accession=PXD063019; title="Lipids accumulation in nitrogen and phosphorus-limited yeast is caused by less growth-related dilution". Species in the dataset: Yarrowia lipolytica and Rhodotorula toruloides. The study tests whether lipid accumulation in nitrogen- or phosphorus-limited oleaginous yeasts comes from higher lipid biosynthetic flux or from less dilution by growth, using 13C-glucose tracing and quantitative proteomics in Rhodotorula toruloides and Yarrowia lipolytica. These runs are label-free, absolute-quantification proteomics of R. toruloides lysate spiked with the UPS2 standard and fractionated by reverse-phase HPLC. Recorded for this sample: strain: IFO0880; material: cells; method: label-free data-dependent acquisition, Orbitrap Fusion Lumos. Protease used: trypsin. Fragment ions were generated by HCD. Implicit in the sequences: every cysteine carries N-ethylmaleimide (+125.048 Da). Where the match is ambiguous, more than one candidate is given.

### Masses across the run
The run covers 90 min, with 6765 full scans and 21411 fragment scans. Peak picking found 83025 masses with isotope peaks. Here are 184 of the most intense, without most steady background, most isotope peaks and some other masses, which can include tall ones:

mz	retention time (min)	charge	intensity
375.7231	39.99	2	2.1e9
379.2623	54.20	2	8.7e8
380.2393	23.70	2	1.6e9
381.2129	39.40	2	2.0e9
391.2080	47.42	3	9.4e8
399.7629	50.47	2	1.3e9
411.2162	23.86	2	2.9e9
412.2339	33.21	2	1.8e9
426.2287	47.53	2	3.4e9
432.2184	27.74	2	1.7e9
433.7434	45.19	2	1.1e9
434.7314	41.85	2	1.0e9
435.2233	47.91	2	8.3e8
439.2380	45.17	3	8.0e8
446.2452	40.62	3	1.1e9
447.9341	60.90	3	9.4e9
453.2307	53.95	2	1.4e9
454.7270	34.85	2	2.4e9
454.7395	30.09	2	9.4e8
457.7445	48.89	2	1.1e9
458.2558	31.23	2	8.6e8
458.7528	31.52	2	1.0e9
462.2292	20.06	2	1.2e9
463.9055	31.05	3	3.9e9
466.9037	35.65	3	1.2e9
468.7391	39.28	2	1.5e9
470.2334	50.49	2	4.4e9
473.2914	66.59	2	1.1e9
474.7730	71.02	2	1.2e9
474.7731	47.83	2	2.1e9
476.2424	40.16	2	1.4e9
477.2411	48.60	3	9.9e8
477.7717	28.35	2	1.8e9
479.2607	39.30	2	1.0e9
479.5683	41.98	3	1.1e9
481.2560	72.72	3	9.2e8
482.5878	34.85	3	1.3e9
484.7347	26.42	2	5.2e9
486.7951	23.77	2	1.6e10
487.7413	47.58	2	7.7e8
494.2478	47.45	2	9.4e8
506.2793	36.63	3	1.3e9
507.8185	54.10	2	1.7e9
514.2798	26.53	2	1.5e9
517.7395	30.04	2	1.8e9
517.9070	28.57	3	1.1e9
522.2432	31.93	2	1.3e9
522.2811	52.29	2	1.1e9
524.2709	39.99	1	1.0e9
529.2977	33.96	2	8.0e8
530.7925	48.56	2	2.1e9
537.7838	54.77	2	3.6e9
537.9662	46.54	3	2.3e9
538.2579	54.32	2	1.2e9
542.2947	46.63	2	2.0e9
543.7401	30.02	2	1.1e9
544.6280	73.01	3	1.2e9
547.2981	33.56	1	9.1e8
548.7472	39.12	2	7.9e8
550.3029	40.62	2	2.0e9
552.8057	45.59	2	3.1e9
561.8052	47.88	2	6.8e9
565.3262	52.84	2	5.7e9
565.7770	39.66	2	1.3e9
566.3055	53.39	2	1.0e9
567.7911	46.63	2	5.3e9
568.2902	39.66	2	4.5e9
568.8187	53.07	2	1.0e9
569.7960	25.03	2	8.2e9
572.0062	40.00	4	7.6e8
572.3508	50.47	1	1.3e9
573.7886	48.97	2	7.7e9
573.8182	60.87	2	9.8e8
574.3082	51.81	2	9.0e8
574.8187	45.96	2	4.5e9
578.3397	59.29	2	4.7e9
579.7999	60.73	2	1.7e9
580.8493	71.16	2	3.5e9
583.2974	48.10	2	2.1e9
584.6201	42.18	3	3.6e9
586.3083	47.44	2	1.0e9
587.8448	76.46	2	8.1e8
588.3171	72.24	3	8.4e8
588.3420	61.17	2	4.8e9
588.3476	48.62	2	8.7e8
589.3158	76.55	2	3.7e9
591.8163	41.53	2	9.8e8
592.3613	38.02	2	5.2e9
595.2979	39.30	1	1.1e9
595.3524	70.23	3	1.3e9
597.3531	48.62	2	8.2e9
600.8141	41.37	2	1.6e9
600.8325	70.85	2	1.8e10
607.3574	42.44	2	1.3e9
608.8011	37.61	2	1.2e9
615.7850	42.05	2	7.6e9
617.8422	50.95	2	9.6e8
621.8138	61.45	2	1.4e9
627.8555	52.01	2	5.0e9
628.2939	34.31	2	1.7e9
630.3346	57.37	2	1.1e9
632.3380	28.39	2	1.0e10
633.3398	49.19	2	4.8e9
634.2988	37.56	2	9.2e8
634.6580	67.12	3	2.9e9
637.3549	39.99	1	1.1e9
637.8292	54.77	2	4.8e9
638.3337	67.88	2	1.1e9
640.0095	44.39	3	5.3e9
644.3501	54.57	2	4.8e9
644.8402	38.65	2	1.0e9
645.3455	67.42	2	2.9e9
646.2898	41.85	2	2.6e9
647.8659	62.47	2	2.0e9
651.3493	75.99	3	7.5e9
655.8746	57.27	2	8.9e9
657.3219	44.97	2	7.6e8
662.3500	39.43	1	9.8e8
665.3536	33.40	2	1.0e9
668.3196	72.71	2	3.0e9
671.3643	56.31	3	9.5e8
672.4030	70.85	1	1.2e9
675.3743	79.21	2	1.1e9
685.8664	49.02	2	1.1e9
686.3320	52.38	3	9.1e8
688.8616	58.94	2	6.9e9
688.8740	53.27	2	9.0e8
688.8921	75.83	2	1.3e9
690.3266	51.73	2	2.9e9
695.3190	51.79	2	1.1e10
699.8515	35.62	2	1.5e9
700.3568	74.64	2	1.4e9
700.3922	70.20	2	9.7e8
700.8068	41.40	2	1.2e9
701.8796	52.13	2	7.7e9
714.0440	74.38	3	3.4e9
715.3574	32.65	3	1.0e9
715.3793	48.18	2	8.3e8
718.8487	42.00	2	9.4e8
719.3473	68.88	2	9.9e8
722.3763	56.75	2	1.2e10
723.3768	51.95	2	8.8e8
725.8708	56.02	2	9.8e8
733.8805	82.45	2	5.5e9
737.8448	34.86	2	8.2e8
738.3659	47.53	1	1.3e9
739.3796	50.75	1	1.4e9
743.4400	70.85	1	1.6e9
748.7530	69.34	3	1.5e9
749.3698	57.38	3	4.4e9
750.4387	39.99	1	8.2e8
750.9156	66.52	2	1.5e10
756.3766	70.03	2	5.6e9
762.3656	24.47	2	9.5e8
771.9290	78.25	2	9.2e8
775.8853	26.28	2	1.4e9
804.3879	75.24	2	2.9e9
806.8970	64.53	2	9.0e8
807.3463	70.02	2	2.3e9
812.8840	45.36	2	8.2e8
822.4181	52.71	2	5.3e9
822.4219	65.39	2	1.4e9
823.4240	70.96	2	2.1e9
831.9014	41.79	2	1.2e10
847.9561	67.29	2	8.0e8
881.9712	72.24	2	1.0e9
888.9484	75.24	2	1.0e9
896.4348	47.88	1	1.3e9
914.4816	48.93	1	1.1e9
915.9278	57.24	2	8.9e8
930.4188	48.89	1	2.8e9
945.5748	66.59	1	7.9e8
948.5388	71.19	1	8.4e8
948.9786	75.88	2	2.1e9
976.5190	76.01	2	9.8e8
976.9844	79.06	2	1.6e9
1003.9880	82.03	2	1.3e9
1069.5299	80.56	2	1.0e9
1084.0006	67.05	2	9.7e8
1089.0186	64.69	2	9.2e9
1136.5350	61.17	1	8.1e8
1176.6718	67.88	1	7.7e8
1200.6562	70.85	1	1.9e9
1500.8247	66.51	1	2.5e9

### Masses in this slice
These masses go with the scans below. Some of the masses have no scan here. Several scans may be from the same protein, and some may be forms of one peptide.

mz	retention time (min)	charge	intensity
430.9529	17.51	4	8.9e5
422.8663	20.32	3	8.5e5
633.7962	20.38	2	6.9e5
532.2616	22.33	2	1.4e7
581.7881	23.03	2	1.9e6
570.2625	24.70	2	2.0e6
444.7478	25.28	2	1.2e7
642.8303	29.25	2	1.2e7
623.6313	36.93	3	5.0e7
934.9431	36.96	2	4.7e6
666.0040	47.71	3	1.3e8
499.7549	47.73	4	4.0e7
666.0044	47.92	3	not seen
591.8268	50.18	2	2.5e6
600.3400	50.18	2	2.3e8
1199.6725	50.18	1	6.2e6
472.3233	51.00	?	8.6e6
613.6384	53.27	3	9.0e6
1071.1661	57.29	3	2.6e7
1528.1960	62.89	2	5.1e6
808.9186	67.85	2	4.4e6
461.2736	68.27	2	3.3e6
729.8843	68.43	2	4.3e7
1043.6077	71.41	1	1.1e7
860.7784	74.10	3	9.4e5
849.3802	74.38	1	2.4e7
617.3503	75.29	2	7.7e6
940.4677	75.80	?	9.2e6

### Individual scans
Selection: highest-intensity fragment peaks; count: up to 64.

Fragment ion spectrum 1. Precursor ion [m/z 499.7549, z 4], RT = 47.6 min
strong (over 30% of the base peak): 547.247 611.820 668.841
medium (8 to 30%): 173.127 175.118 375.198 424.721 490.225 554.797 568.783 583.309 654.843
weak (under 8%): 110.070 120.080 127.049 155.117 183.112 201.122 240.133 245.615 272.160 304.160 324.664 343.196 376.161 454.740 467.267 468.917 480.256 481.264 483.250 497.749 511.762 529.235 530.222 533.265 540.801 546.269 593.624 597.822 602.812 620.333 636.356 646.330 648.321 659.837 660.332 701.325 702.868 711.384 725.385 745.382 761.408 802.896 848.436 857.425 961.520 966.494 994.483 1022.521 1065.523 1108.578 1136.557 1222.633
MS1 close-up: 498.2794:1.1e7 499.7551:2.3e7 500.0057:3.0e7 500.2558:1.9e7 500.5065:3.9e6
Peaks accounted for: {"110.070": "imm H", "120.080": "imm F", "173.127": "a2", "175.118": "y1", "183.112": "b2-H2O", "201.122": "b2", "245.615": "y4²⁺", "272.160": "b3", "304.160": "y2", "343.196": "b4", "375.198": "y3", "376.161": "internal FGGN", "424.721": "b8²⁺", "480.256": "b5", "481.264": "b9²⁺", "490.225": "y4", "529.235": "y5-H2O", "530.222": "y5-NH3", "547.247": "y5", "554.797": "b10²⁺", "583.309": "b11²⁺", "602.812": "b12-H2O²⁺", "611.820": "b12²⁺", "636.356": "b6", "659.837": "b13-H2O²⁺", "660.332": "y6", "668.841": "b13²⁺", "725.385": "b14²⁺", "745.382": "b15-NH3²⁺", "802.896": "b16-NH3²⁺", "848.436": "b8", "961.520": "b9", "1108.578": "b10", "1222.633": "b12"}
Match: SIAAHRPDIFGGNIGDAER 99%
Protein: Pre-mRNA splicing factor (FGENESH: predicted gene_1.308, A0A0K3C713)

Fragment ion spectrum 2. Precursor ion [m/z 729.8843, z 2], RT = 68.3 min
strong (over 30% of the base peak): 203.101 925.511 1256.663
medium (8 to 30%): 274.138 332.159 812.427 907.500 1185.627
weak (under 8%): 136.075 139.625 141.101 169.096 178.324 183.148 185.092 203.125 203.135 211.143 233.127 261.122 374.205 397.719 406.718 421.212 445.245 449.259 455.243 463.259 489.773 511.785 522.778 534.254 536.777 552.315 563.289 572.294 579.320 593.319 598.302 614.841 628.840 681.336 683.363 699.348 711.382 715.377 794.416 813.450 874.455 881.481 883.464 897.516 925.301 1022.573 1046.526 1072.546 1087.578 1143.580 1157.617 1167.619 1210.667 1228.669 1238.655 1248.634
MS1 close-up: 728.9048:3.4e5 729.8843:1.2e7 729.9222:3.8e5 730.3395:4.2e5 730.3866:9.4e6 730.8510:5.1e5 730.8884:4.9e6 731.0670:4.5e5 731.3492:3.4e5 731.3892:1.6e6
Peaks accounted for: {"136.075": "imm Y", "141.101": "internal AP-CO", "169.096": "internal AP", "183.148": "a2", "185.092": "y2-H2O", "203.101": "y2", "211.143": "b2", "233.127": "internal PY-CO", "261.122": "internal PY", "274.138": "y3", "332.159": "internal PYA", "374.205": "b3", "397.719": "b7-H2O²⁺", "406.718": "b7²⁺", "445.245": "internal LPYA", "463.259": "b8²⁺", "511.785": "b9²⁺", "534.254": "y5", "593.319": "b10²⁺", "628.840": "b11²⁺", "699.348": "internal PYLSHT", "711.382": "b6", "794.416": "b7-H2O", "812.427": "b7", "897.516": "a8", "907.500": "b8-H2O", "925.511": "b8", "1022.573": "b9", "1167.619": "b10-H2O", "1185.627": "b10", "1228.669": "a11", "1238.655": "b11-H2O", "1248.634": "y11", "1256.663": "b11"}
Match: LPYLSHTLPYAPS 99%
Protein: Serine-threonine kinase receptor-associated protein (FGENESH: predicted gene_7.399, A0A0K3CGQ7)

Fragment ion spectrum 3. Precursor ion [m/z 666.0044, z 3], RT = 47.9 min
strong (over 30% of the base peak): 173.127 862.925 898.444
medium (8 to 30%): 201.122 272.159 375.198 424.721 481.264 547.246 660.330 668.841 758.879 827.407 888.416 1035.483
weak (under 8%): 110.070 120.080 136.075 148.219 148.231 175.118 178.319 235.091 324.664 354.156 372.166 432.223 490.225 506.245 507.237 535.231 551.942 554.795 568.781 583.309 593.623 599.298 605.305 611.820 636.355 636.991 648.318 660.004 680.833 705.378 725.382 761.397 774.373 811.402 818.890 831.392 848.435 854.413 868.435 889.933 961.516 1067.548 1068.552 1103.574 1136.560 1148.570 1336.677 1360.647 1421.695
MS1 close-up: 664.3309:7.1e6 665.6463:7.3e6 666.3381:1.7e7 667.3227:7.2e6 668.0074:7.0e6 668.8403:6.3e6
Same neutral mass as scan 1, in a different charge state and at about the same time. Recurring here: scan 1's b12²⁺, b13²⁺, b14²⁺, y1, y3, y4, y5 and y6.
Peaks accounted for: {"110.070": "imm H", "120.080": "imm F", "173.127": "a2", "175.118": "y1", "201.122": "b2", "272.159": "b3", "375.198": "y3", "424.721": "b8²⁺", "481.264": "b9²⁺", "490.225": "y4", "506.245": "internal HRPD", "547.246": "y5", "554.795": "b10²⁺", "583.309": "b11²⁺", "599.298": "y17³⁺", "611.820": "b12²⁺", "636.355": "b6", "636.991": "y18³⁺", "660.004": "parent-H2O³⁺", "660.330": "y6", "668.841": "b13²⁺", "680.833": "y13²⁺", "725.382": "b14²⁺", "758.879": "y14²⁺", "774.373": "y7", "811.402": "b16²⁺", "818.890": "y15-NH3²⁺", "827.407": "y15²⁺", "831.392": "y8", "848.435": "b8", "854.413": "y16-NH3²⁺", "862.925": "y16²⁺", "888.416": "y9", "889.933": "y17-NH3²⁺", "898.444": "y17²⁺", "961.516": "b9", "1035.483": "y10", "1148.570": "y11", "1336.677": "b13", "1360.647": "y13"}
Match: SIAAHRPDIFGGNIGDAER 99%
Protein: Pre-mRNA splicing factor (FGENESH: predicted gene_1.308, A0A0K3C713)

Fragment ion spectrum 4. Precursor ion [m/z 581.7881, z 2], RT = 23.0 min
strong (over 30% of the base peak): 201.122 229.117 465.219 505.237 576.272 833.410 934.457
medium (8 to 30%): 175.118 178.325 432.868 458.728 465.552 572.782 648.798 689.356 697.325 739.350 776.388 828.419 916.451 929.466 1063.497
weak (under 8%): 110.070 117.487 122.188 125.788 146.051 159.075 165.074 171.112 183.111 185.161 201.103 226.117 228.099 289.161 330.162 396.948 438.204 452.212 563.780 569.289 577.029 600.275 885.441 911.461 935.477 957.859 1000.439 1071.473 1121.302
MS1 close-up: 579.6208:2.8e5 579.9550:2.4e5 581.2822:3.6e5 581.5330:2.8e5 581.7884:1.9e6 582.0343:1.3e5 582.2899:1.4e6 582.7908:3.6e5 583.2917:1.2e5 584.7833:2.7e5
Peaks accounted for: {"159.075": "internal TG", "175.118": "y1", "201.122": "a2", "229.117": "b2", "289.161": "y3", "330.162": "b3", "458.728": "y10-H2O²⁺", "505.237": "y5", "569.289": "b6-H2O", "572.782": "parent-H2O²⁺", "576.272": "y6", "689.356": "y7", "776.388": "y8", "833.410": "y9", "916.451": "y10-H2O", "934.457": "y10", "1063.497": "y11"}
Match: VETGSIASEGGR 99%
Protein: FGENESH: predicted gene_7.283 protein (FGENESH: predicted gene_7.283, A0A0K3CHE9)

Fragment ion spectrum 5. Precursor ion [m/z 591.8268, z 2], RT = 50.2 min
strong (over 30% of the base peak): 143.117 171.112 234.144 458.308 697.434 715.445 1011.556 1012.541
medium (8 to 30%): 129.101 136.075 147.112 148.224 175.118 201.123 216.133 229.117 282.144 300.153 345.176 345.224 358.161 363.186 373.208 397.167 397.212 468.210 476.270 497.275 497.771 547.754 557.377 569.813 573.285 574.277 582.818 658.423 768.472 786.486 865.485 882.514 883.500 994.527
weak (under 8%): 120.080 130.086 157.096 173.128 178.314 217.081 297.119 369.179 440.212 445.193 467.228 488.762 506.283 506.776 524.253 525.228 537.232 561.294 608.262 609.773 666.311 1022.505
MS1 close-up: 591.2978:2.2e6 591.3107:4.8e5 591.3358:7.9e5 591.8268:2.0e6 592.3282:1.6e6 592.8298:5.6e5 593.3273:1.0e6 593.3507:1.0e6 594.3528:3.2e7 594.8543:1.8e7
Peaks accounted for: {"143.117": "a2", "171.112": "b2", "173.128": "internal TV-CO", "175.118": "y1", "201.123": "internal TV", "229.117": "internal VE", "282.144": "b3-H2O", "300.153": "b3", "345.224": "y3", "369.179": "a4", "397.167": "b4", "440.212": "a5", "458.308": "y4", "468.210": "b5", "497.771": "y10-H2O²⁺", "506.776": "y10²⁺", "525.228": "b6", "557.377": "y5", "582.818": "parent-H2O²⁺", "608.262": "b7-H2O", "658.423": "y6", "697.434": "y7-H2O", "715.445": "y7", "768.472": "y8-H2O", "786.486": "y8", "865.485": "y9-H2O", "883.500": "y9", "994.527": "y10-H2O", "1012.541": "y10"}
Match: AVEN(-nh3)AGTVIGLR 90%
Protein: Proteasome subunit alpha type (RHTO0S_04e07844g, A0A061AR97)

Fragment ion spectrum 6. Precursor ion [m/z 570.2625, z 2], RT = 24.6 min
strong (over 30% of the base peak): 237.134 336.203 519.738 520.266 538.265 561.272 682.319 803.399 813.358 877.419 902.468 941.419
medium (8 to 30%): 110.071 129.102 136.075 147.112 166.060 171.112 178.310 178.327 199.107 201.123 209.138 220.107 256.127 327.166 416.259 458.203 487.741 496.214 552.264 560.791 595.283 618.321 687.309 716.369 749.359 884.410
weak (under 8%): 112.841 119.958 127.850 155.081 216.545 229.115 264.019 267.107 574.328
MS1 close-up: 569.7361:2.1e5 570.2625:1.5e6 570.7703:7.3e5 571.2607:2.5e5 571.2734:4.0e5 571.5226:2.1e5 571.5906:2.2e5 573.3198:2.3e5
Peaks accounted for: {"171.112": "a2", "199.107": "b2", "256.127": "b3", "327.166": "b4", "458.203": "b5", "487.741": "y10-CH4SO²⁺", "496.214": "y4", "519.738": "y10²⁺", "538.265": "parent-CH4SO²⁺", "595.283": "y5", "618.321": "y6-CH4SO", "682.319": "y6", "749.359": "y7-CH4SO", "813.358": "y7", "877.419": "y9-CH4SO", "884.410": "y8", "941.419": "y9"}
Match: TPGAMSVSSM(ox)R 99%
Protein: FGENESH: predicted gene_7.283 protein (FGENESH: predicted gene_7.283, A0A0K3CHE9)

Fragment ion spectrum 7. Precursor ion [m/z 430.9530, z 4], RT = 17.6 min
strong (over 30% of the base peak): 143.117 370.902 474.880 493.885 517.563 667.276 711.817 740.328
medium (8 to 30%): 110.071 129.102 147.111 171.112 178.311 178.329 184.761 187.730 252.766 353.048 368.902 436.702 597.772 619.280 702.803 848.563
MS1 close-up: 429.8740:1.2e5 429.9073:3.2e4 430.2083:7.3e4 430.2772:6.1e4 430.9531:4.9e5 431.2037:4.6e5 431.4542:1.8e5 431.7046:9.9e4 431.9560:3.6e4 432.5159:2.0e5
Peaks accounted for: none made
Match: no reliable match

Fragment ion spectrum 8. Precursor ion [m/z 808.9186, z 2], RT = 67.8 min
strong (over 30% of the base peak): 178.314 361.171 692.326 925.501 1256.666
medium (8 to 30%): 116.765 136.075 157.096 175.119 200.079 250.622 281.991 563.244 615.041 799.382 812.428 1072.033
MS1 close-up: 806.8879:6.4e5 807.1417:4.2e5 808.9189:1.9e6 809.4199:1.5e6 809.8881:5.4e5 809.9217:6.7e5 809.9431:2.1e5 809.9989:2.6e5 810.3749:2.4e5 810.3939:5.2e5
Compared with scan 2, the neutral mass is about 158.07 Da heavier. Shared peaks include that scan's b7 and b11. Moved by the same mass: scan 2's y2 to 361.171 (y4 here), y5 to 692.326 (y7 here).
Peaks accounted for: {"136.075": "imm Y", "361.171": "y4", "692.326": "y7", "812.428": "b7", "1256.666": "b11"}
Match: LPYLSHTLPYAPSSA 60%
Protein: Serine-threonine kinase receptor-associated protein (FGENESH: predicted gene_7.399, A0A0K3CGQ7), if the peptide is right

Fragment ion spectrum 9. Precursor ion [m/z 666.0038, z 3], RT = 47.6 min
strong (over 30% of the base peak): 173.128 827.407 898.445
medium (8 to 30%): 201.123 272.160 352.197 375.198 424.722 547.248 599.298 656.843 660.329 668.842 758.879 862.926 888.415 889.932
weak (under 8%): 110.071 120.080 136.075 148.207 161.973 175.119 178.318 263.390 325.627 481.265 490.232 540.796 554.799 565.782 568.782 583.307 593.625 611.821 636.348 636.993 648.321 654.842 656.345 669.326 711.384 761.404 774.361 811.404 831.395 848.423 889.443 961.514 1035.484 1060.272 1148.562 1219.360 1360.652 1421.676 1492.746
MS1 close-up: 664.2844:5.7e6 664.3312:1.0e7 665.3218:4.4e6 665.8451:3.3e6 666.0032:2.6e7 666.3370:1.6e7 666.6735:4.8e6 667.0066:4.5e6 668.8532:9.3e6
The same neutral mass as scan 1, at another charge and at about the same time. Shared peaks include that scan's b11²⁺, b12²⁺, b13²⁺, y1, y3, y4, y5 and y6.
Peaks accounted for: {"110.071": "imm H", "120.080": "imm F", "173.128": "a2", "175.119": "y1", "201.123": "b2", "272.160": "b3", "375.198": "y3", "424.722": "b8²⁺", "481.265": "b9²⁺", "490.232": "y4", "547.248": "y5", "554.799": "b10²⁺", "565.782": "y11-H2O²⁺", "583.307": "b11²⁺", "599.298": "y17³⁺", "611.821": "b12²⁺", "636.348": "b6", "636.993": "y18³⁺", "660.329": "y6", "668.842": "b13²⁺", "758.879": "y14²⁺", "811.404": "b16²⁺", "827.407": "y15²⁺", "831.395": "y8", "862.926": "y16²⁺", "888.415": "y9", "889.443": "y17-H2O²⁺", "889.932": "y17-NH3²⁺", "898.445": "y17²⁺", "961.514": "b9", "1035.484": "y10", "1148.562": "y11", "1360.652": "y13"}
Match: SIAAHRPDIFGGNIGDAER 99%
Protein: Pre-mRNA splicing factor (FGENESH: predicted gene_1.308, A0A0K3C713)

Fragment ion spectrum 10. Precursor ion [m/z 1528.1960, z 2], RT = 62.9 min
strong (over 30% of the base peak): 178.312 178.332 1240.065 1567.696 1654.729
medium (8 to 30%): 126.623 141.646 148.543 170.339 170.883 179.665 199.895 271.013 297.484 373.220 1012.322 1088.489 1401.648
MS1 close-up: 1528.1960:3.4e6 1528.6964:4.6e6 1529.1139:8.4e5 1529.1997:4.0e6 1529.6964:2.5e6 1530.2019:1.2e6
Peaks accounted for: {"373.220": "y3", "1088.489": "b11", "1240.065": "y23²⁺", "1401.648": "b14", "1567.696": "y14", "1654.729": "y15"}
Match: GYAAVDPNSNVAELSPGGSMYQQQMSPTR 60%
Protein: Etoposide-induced protein 2.4 (EI24)-domain containing protein (FGENESH: predicted gene_7.241, A0A0K3CHN2), if the peptide is right

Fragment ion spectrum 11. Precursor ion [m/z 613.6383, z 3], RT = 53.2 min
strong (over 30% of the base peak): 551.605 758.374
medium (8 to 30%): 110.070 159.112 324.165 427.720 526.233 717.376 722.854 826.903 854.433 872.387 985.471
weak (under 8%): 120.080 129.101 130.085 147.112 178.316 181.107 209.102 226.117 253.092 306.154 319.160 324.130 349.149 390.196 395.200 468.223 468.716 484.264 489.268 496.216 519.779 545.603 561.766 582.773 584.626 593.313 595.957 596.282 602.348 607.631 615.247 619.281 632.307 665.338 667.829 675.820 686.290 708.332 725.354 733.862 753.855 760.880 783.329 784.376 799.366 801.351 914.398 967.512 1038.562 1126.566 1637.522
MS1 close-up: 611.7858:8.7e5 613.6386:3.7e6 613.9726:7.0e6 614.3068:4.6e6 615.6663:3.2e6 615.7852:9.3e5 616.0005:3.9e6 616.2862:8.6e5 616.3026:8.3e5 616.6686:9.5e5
Peaks accounted for: none made
Match: no peptide assigned

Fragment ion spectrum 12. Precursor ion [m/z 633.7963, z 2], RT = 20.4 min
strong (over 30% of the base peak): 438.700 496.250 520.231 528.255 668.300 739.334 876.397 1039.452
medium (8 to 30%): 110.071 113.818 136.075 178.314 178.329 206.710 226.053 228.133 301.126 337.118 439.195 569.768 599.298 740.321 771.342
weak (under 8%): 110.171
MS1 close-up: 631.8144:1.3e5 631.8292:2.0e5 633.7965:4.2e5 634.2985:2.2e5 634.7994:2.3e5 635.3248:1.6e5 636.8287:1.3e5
Peaks accounted for: {"110.071": "imm H", "136.075": "imm Y", "228.133": "b3", "301.126": "internal YH", "438.700": "y8²⁺", "496.250": "y4", "520.231": "y9²⁺", "528.255": "b5", "569.768": "y10²⁺", "599.298": "b6", "668.300": "y6", "739.334": "y7", "771.342": "b8", "876.397": "y8", "1039.452": "y9"}
Match: GAVYHAGDTGYR 99%
Protein: BY PROTMAP: gi|647397673|emb|CDR40909.1| RHTO0S05e08636g1_1 [Rhodosporidium toruloides] (FGENESH: predicted gene_12.213, A0A0K3CNC3)

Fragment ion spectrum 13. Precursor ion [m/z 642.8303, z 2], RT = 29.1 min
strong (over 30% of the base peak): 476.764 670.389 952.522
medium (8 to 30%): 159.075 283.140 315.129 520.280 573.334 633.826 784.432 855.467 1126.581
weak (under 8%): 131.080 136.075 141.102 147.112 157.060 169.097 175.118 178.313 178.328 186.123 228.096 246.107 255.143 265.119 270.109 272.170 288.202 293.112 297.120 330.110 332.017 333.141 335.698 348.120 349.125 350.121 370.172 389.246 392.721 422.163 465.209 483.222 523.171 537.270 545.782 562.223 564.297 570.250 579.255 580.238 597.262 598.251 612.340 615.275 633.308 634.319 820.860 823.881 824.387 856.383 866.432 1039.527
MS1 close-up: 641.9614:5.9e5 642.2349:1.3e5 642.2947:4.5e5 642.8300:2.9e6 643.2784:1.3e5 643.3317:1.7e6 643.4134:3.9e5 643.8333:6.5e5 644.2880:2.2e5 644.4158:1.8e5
Peaks accounted for: {"131.080": "a2", "141.102": "internal PA-CO", "159.075": "b2", "169.097": "internal PA", "175.118": "y1", "228.096": "b3-H2O", "246.107": "b3", "283.140": "internal PAN", "288.202": "y2", "315.129": "b4-H2O", "333.141": "b4", "335.698": "y6²⁺", "370.172": "internal SPAN", "389.246": "y3", "392.721": "y7²⁺", "476.764": "y9²⁺", "483.222": "b6-H2O", "520.280": "y10²⁺", "573.334": "y5", "597.262": "b7-H2O", "598.251": "b7-NH3", "615.275": "b7", "633.826": "parent-H2O²⁺", "634.319": "parent-NH3²⁺", "670.389": "y6", "784.432": "y7", "855.467": "y8", "952.522": "y9", "1126.581": "y11"}
Match: SASSPANPPSTLR 99%
Protein: FGENESH: predicted gene_7.283 protein (FGENESH: predicted gene_7.283, A0A0K3CHE9)

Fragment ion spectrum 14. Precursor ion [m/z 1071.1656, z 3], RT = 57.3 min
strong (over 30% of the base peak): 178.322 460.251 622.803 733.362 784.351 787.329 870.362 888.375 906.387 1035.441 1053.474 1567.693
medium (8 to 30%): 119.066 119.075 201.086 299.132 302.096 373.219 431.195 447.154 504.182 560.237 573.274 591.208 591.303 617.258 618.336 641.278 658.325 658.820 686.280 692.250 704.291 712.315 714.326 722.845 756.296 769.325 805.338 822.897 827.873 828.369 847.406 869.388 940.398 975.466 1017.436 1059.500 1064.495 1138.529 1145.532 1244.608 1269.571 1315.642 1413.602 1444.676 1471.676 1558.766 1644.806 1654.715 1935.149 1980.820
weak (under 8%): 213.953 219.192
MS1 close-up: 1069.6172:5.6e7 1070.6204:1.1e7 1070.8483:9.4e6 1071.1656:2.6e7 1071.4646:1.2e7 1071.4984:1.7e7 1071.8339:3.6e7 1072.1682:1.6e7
Peaks accounted for: {"201.086": "internal AE", "299.132": "internal PNS", "373.219": "y3", "460.251": "y4", "573.274": "b11²⁺", "618.336": "b6", "622.803": "b12²⁺", "658.325": "b13²⁺", "714.326": "b14-NH3²⁺", "722.845": "b14²⁺", "733.362": "b7", "784.351": "y14²⁺", "822.897": "b16²⁺", "827.873": "y15²⁺", "828.369": "y15²⁺ iso1", "847.406": "y7", "975.466": "y8", "1138.529": "y9", "1145.532": "b11", "1244.608": "b12", "1269.571": "y10", "1315.642": "b13", "1413.602": "y12", "1444.676": "b14", "1567.693": "y14", "1644.806": "b16", "1654.715": "y15"}
Match: RGYAAVDPNSNVAELSPGGSMYQQQMSPTR 99%
Protein: Etoposide-induced protein 2.4 (EI24)-domain containing protein (FGENESH: predicted gene_7.241, A0A0K3CHN2)

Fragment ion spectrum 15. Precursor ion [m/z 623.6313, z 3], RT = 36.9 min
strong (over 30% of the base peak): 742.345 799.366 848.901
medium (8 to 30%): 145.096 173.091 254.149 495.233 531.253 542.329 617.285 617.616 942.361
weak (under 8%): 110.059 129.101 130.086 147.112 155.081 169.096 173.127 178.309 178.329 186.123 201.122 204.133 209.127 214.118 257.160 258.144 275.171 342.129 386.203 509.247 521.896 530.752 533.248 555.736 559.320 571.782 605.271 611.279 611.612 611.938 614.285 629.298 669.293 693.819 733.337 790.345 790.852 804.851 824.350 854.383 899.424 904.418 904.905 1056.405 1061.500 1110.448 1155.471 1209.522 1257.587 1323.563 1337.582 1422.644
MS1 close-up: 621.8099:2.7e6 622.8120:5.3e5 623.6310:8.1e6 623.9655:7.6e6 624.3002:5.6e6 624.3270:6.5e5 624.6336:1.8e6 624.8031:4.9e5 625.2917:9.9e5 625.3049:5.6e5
Peaks accounted for: {"129.101": "y1-H2O", "130.086": "y1-NH3", "145.096": "a2", "147.112": "y1", "155.081": "b2-H2O", "169.096": "internal PA", "173.091": "b2", "173.127": "internal TV-CO", "186.123": "internal VN-CO", "201.122": "internal TV", "214.118": "internal VN", "254.149": "b3-H2O", "257.160": "y2-H2O", "258.144": "y2-NH3", "275.171": "y2", "342.129": "internal PED", "386.203": "b4", "533.248": "y13³⁺", "542.329": "y5", "571.782": "y9²⁺", "629.298": "y10²⁺", "693.819": "y11²⁺", "733.337": "y12-H2O²⁺", "742.345": "y12²⁺", "790.852": "y13-NH3²⁺", "799.366": "y13²⁺", "848.901": "y14²⁺", "899.424": "y15²⁺", "1257.587": "y10"}
Match: ATVNPEDTCRDPAVQK 99%
Protein: Alpha/Beta hydrolase fold (FGENESH: predicted gene_11.33, A0A0K3CR43)

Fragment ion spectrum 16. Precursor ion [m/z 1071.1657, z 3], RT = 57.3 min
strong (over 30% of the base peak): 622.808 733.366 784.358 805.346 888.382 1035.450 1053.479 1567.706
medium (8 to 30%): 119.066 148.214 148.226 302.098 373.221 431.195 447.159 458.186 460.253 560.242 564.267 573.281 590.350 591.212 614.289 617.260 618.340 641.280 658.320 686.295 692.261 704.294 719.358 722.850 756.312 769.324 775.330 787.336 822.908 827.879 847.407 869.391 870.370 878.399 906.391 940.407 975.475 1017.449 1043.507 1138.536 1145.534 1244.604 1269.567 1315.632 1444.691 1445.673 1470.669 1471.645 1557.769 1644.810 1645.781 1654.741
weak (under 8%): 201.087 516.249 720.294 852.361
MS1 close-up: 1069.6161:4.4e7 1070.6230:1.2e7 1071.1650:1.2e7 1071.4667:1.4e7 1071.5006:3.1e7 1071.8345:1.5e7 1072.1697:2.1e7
Same precursor as scan 14 and at about the same time. Recurring here: that scan's y7, y8, y9, y10, y14, y14²⁺, y15 and y15²⁺.
Peaks accounted for: {"201.087": "internal AE", "373.221": "y3", "460.253": "y4", "516.249": "b10²⁺", "564.267": "b11-H2O²⁺", "573.281": "b11²⁺", "614.289": "b12-NH3²⁺", "618.340": "b6", "622.808": "b12²⁺", "658.320": "b13²⁺", "719.358": "y6", "722.850": "b14²⁺", "733.366": "b7", "784.358": "y14²⁺", "822.908": "b16²⁺", "827.879": "y15²⁺", "847.407": "y7", "975.475": "y8", "1138.536": "y9", "1145.534": "b11", "1244.604": "b12", "1269.567": "y10", "1315.632": "b13", "1444.691": "b14", "1470.669": "y13", "1557.769": "b15", "1567.706": "y14", "1644.810": "b16", "1654.741": "y15"}
Match: RGYAAVDPNSNVAELSPGGSMYQQQMSPTR 99%
Protein: Etoposide-induced protein 2.4 (EI24)-domain containing protein (FGENESH: predicted gene_7.241, A0A0K3CHN2)

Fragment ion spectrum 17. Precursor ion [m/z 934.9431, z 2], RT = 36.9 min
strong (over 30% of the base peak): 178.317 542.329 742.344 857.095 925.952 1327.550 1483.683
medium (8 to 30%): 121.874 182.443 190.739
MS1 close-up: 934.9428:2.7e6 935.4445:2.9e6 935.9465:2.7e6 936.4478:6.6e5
Peaks accounted for: {"542.329": "y5", "742.344": "y12²⁺", "925.952": "parent-H2O²⁺", "1327.550": "b11", "1483.683": "y12"}
Match: ATVNPEDTCRDPAVQK 60%
Protein: Alpha/Beta hydrolase fold (FGENESH: predicted gene_11.33, A0A0K3CR43), if the peptide is right

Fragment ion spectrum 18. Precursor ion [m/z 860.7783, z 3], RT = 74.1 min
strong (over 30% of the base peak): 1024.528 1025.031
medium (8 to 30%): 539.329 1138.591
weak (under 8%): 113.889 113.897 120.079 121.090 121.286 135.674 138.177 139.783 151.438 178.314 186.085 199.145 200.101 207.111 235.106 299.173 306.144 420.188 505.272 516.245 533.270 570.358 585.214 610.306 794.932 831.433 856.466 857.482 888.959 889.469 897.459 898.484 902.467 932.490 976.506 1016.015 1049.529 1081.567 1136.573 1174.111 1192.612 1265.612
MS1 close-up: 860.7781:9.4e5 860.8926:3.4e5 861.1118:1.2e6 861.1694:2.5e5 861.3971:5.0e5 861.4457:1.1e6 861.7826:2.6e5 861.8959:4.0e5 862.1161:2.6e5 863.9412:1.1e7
Peaks accounted for: {"120.079": "imm F", "207.111": "a2", "235.106": "b2", "299.173": "internal ANL", "306.144": "b3", "420.188": "b4", "505.272": "a5", "516.245": "b5-NH3", "533.270": "b5", "610.306": "b12²⁺", "794.932": "y14²⁺", "856.466": "y7", "932.490": "y17²⁺", "1016.015": "y19-NH3²⁺", "1024.528": "y19²⁺", "1025.031": "y19²⁺ iso1"}
Match: SFANLPSSSTARPPVPDWSPLPTR 90%
Protein: Uncharacterized protein (FGENESH: predicted gene_2.684, A0A0K3C7G9)

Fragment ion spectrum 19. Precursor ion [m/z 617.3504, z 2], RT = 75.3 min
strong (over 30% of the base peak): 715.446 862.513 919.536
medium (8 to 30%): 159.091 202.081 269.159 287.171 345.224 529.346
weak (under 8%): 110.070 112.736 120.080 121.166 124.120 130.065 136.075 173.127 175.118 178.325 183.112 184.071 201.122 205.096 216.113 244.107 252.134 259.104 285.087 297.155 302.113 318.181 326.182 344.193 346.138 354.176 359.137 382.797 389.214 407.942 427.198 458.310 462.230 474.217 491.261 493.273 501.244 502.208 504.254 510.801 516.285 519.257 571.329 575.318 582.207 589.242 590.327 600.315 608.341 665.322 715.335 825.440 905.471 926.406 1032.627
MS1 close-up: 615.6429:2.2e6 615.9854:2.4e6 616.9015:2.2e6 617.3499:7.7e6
Peaks accounted for: {"120.080": "imm F", "173.127": "internal SL-CO", "175.118": "y1", "183.112": "internal SL-H2O", "184.071": "b3-H2O", "201.122": "internal SL", "202.081": "b3", "205.096": "internal GF", "297.155": "b4-H2O", "318.181": "internal LGF", "345.224": "y3", "354.176": "b5-H2O", "458.310": "y4", "491.261": "a6", "501.244": "b6-H2O", "519.257": "b6", "529.346": "y5", "600.315": "b7-H2O", "608.341": "parent-H2O²⁺", "715.446": "y7", "862.513": "y8", "919.536": "y9", "1032.627": "y10"}
Match: GGSLGFVSAIGLR 99%
Protein: BY PROTMAP: gi|647397673|emb|CDR40909.1| RHTO0S05e08636g1_1 [Rhodosporidium toruloides] (FGENESH: predicted gene_12.213, A0A0K3CNC3)

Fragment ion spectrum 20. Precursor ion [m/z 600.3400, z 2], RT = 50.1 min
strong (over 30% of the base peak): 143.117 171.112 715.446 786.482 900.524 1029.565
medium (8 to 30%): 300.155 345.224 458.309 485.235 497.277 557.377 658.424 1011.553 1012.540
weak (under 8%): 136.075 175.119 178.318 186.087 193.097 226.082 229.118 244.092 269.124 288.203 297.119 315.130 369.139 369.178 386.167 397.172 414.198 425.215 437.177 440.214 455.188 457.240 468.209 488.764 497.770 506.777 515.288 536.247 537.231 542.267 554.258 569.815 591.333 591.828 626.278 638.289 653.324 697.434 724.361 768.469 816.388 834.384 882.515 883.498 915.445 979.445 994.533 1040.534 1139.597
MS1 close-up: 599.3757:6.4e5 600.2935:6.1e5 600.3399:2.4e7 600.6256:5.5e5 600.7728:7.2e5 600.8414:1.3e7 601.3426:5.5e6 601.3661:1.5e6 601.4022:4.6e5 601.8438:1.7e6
Against scan 5, this peptide measures about 17.03 Da heavier. Shared peaks include that scan's b3, y1, y3, y4, y5, y6, y7 and y8. Moved by the same mass, divided by the ion's charge: scan 5's b4 to 414.198, b5 to 485.235, y9 to 900.524, y10 to 1029.565, y10²⁺ to 515.288.
Peaks accounted for: {"143.117": "a2", "171.112": "b2", "175.119": "y1", "186.087": "internal NA", "226.082": "internal EN-H2O", "229.118": "internal VE", "244.092": "internal EN", "288.203": "y2", "297.119": "internal ENA-H2O", "300.155": "b3", "315.130": "internal ENA", "345.224": "y3", "397.172": "b4-NH3", "414.198": "b4", "457.240": "a5", "458.309": "y4", "468.209": "b5-NH3", "485.235": "b5", "506.777": "y10-NH3²⁺", "515.288": "y10²⁺", "557.377": "y5", "591.333": "parent-H2O²⁺", "591.828": "parent-NH3²⁺", "626.278": "b7-NH3", "658.424": "y6", "697.434": "y7-H2O", "715.446": "y7", "724.361": "b8-H2O", "768.469": "y8-H2O", "786.482": "y8", "882.515": "y9-H2O", "883.498": "y9-NH3", "900.524": "y9", "1011.553": "y10-H2O", "1012.540": "y10-NH3", "1029.565": "y10"}
Match: AVENAGTVIGLR 99%
Protein: Proteasome subunit alpha type (RHTO0S_04e07844g, A0A061AR97)

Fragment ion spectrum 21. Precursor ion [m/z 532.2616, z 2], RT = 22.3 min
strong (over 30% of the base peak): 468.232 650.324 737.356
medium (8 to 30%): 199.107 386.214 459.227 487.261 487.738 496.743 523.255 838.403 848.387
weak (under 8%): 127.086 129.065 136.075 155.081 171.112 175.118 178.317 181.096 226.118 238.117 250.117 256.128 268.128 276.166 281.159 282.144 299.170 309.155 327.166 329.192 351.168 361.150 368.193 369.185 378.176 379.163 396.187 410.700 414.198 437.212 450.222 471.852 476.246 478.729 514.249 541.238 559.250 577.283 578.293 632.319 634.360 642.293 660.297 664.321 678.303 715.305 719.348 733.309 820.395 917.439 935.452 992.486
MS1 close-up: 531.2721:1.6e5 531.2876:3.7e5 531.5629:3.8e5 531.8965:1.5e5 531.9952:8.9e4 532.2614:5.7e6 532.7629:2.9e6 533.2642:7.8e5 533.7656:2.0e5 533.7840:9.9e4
Peaks accounted for: {"127.086": "internal GP-CO", "129.065": "b2", "136.075": "imm Y", "155.081": "internal GP", "171.112": "internal PT-CO", "175.118": "y1", "181.096": "internal PT-H2O", "199.107": "internal PT", "226.118": "b3", "238.117": "internal GPT-H2O", "256.128": "internal GPT", "299.170": "a4", "309.155": "b4-H2O", "327.166": "b4", "329.192": "y3", "369.185": "y7²⁺", "386.214": "y4", "396.187": "b5-H2O", "410.700": "y8-H2O²⁺", "414.198": "b5", "459.227": "y9-H2O²⁺", "468.232": "y9²⁺", "487.261": "y5", "487.738": "y10-H2O²⁺", "496.743": "y10²⁺", "523.255": "parent-H2O²⁺", "559.250": "b6-H2O", "632.319": "y6-H2O", "650.324": "y6", "660.297": "b7-H2O", "678.303": "b7", "719.348": "y7-H2O", "737.356": "y7", "820.395": "y8-H2O", "838.403": "y8", "917.439": "y9-H2O", "935.452": "y9", "992.486": "y10"}
Match: AGPTSYTGPGR 99%
Protein: BY PROTMAP: gi|647397673|emb|CDR40909.1| RHTO0S05e08636g1_1 [Rhodosporidium toruloides] (FGENESH: predicted gene_12.213, A0A0K3CNC3)

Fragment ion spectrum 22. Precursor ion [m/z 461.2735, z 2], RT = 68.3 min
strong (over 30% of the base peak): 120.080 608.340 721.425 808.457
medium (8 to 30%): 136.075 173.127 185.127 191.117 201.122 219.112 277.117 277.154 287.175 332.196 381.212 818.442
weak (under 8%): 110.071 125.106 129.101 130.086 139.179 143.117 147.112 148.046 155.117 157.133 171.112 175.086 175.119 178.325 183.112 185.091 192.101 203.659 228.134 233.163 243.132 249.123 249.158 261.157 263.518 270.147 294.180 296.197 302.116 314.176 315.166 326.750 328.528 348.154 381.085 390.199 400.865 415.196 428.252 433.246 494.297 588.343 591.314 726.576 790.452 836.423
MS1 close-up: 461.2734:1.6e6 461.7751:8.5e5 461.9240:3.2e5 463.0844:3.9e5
Peaks accounted for: {"120.080": "imm F", "129.101": "y1-H2O", "130.086": "y1-NH3", "147.112": "y1", "173.127": "a2", "183.112": "b2-H2O", "201.122": "b2", "228.134": "internal LN", "277.154": "y2-NH3", "294.180": "y2", "296.197": "b3-H2O", "315.166": "internal SLN", "381.212": "y3", "428.252": "b4", "494.297": "y4", "591.314": "y5-NH3", "608.340": "y5", "721.425": "y6", "790.452": "y7-H2O", "808.457": "y7"}
Match: LSLNLSFK 99%
Protein: Domain of Kin17 curved DNA-binding protein-domain containing protein (AAT19DRAFT_9485, A0A2T0A2B7)

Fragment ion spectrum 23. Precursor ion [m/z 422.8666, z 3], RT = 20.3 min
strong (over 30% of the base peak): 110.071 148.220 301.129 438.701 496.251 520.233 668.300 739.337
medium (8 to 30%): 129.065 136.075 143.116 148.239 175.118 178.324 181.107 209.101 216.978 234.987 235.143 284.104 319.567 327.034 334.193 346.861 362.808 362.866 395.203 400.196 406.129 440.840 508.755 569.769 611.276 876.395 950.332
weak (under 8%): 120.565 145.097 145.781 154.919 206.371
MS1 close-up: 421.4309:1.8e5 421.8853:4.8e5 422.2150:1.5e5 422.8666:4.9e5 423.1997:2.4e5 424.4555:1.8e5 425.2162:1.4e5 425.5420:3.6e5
Same neutral mass as scan 12, at another charge and at about the same time. The peaks in common include that scan's y4, y6, y7, y8, y8²⁺, y9²⁺ and y10²⁺.
Peaks accounted for: {"110.071": "imm H", "129.065": "b2", "136.075": "imm Y", "175.118": "y1", "181.107": "internal HA-CO", "209.101": "internal HA", "301.129": "internal YH", "395.203": "y3", "400.196": "internal VYH", "438.701": "y8²⁺", "496.251": "y4", "520.233": "y9²⁺", "569.769": "y10²⁺", "611.276": "y5", "668.300": "y6", "739.337": "y7", "876.395": "y8"}
Match: GAVYHAGDTGYR 99%
Protein: BY PROTMAP: gi|647397673|emb|CDR40909.1| RHTO0S05e08636g1_1 [Rhodosporidium toruloides] (FGENESH: predicted gene_12.213, A0A0K3CNC3)

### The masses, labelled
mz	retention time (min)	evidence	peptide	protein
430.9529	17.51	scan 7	no label	-
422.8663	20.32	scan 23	GAVYHAGDTGYR	BY PROTMAP: gi|647397673|emb|CDR40909.1| RHTO0S05e08636g1_1 [Rhodosporidium toruloides] (A0A0K3CNC3)
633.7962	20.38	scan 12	GAVYHAGDTGYR	BY PROTMAP: gi|647397673|emb|CDR40909.1| RHTO0S05e08636g1_1 [Rhodosporidium toruloides] (A0A0K3CNC3)
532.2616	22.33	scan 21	AGPTSYTGPGR	BY PROTMAP: gi|647397673|emb|CDR40909.1| RHTO0S05e08636g1_1 [Rhodosporidium toruloides] (A0A0K3CNC3)
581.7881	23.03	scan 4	VETGSIASEGGR	FGENESH: predicted gene_7.283 protein (A0A0K3CHE9)
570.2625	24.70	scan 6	TPGAMSVSSM(ox)R	FGENESH: predicted gene_7.283 protein (A0A0K3CHE9)
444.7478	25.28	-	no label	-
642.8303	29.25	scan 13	SASSPANPPSTLR	FGENESH: predicted gene_7.283 protein (A0A0K3CHE9)
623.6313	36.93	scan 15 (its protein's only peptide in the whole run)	ATVNPEDTCRDPAVQK	Alpha/Beta hydrolase fold (A0A0K3CR43) (rests on one peptide)
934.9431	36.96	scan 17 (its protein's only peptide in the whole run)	ATVNPEDTCRDPAVQK (uncertain)	Alpha/Beta hydrolase fold (A0A0K3CR43), if the peptide is right (rests on one peptide)
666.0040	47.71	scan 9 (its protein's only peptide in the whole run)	SIAAHRPDIFGGNIGDAER	Pre-mRNA splicing factor (A0A0K3C713) (rests on one peptide)
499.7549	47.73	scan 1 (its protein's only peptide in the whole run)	SIAAHRPDIFGGNIGDAER	Pre-mRNA splicing factor (A0A0K3C713) (rests on one peptide)
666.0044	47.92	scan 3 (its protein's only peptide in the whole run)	SIAAHRPDIFGGNIGDAER	Pre-mRNA splicing factor (A0A0K3C713) (rests on one peptide)
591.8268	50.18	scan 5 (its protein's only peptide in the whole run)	AVEN(-nh3)AGTVIGLR	Proteasome subunit alpha type (A0A061AR97) (rests on one peptide)
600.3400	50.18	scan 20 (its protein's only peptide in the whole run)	AVENAGTVIGLR	Proteasome subunit alpha type (A0A061AR97) (rests on one peptide)
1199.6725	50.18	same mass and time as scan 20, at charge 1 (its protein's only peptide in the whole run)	AVENAGTVIGLR	Proteasome subunit alpha type (A0A061AR97) (rests on one peptide)
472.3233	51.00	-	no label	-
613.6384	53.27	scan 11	no label	-
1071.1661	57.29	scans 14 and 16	RGYAAVDPNSNVAELSPGGSMYQQQMSPTR	Etoposide-induced protein 2.4 (EI24)-domain containing protein (A0A0K3CHN2)
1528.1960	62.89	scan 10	GYAAVDPNSNVAELSPGGSMYQQQMSPTR (uncertain)	Etoposide-induced protein 2.4 (EI24)-domain containing protein (A0A0K3CHN2), if the peptide is right
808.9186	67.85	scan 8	LPYLSHTLPYAPSSA (uncertain)	Serine-threonine kinase receptor-associated protein (A0A0K3CGQ7), if the peptide is right
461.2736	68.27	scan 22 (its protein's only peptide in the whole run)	LSLNLSFK	Domain of Kin17 curved DNA-binding protein-domain containing protein (A0A2T0A2B7) (rests on one peptide)
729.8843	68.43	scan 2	LPYLSHTLPYAPS	Serine-threonine kinase receptor-associated protein (A0A0K3CGQ7)
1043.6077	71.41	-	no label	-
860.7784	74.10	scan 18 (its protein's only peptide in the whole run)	SFANLPSSSTARPPVPDWSPLPTR	Uncharacterized protein (A0A0K3C7G9) (rests on one peptide)
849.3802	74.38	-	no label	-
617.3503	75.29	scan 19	GGSLGFVSAIGLR	BY PROTMAP: gi|647397673|emb|CDR40909.1| RHTO0S05e08636g1_1 [Rhodosporidium toruloides] (A0A0K3CNC3)
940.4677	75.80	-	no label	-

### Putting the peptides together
- Scans 4, 6 and 13: 3 peptides of FGENESH: predicted gene_7.283 protein (FGENESH: predicted gene_7.283, A0A0K3CHE9). These scans cover residues 402-424 and 779-791 of its 821 residues.
- Scans 12, 19, 21 and 23: 3 peptides of BY PROTMAP: gi|647397673|emb|CDR40909.1| RHTO0S05e08636g1_1 [Rhodosporidium toruloides] (FGENESH: predicted gene_12.213, A0A0K3CNC3). These scans cover residues 181-191, 618-629 and 662-674 of its 768 residues.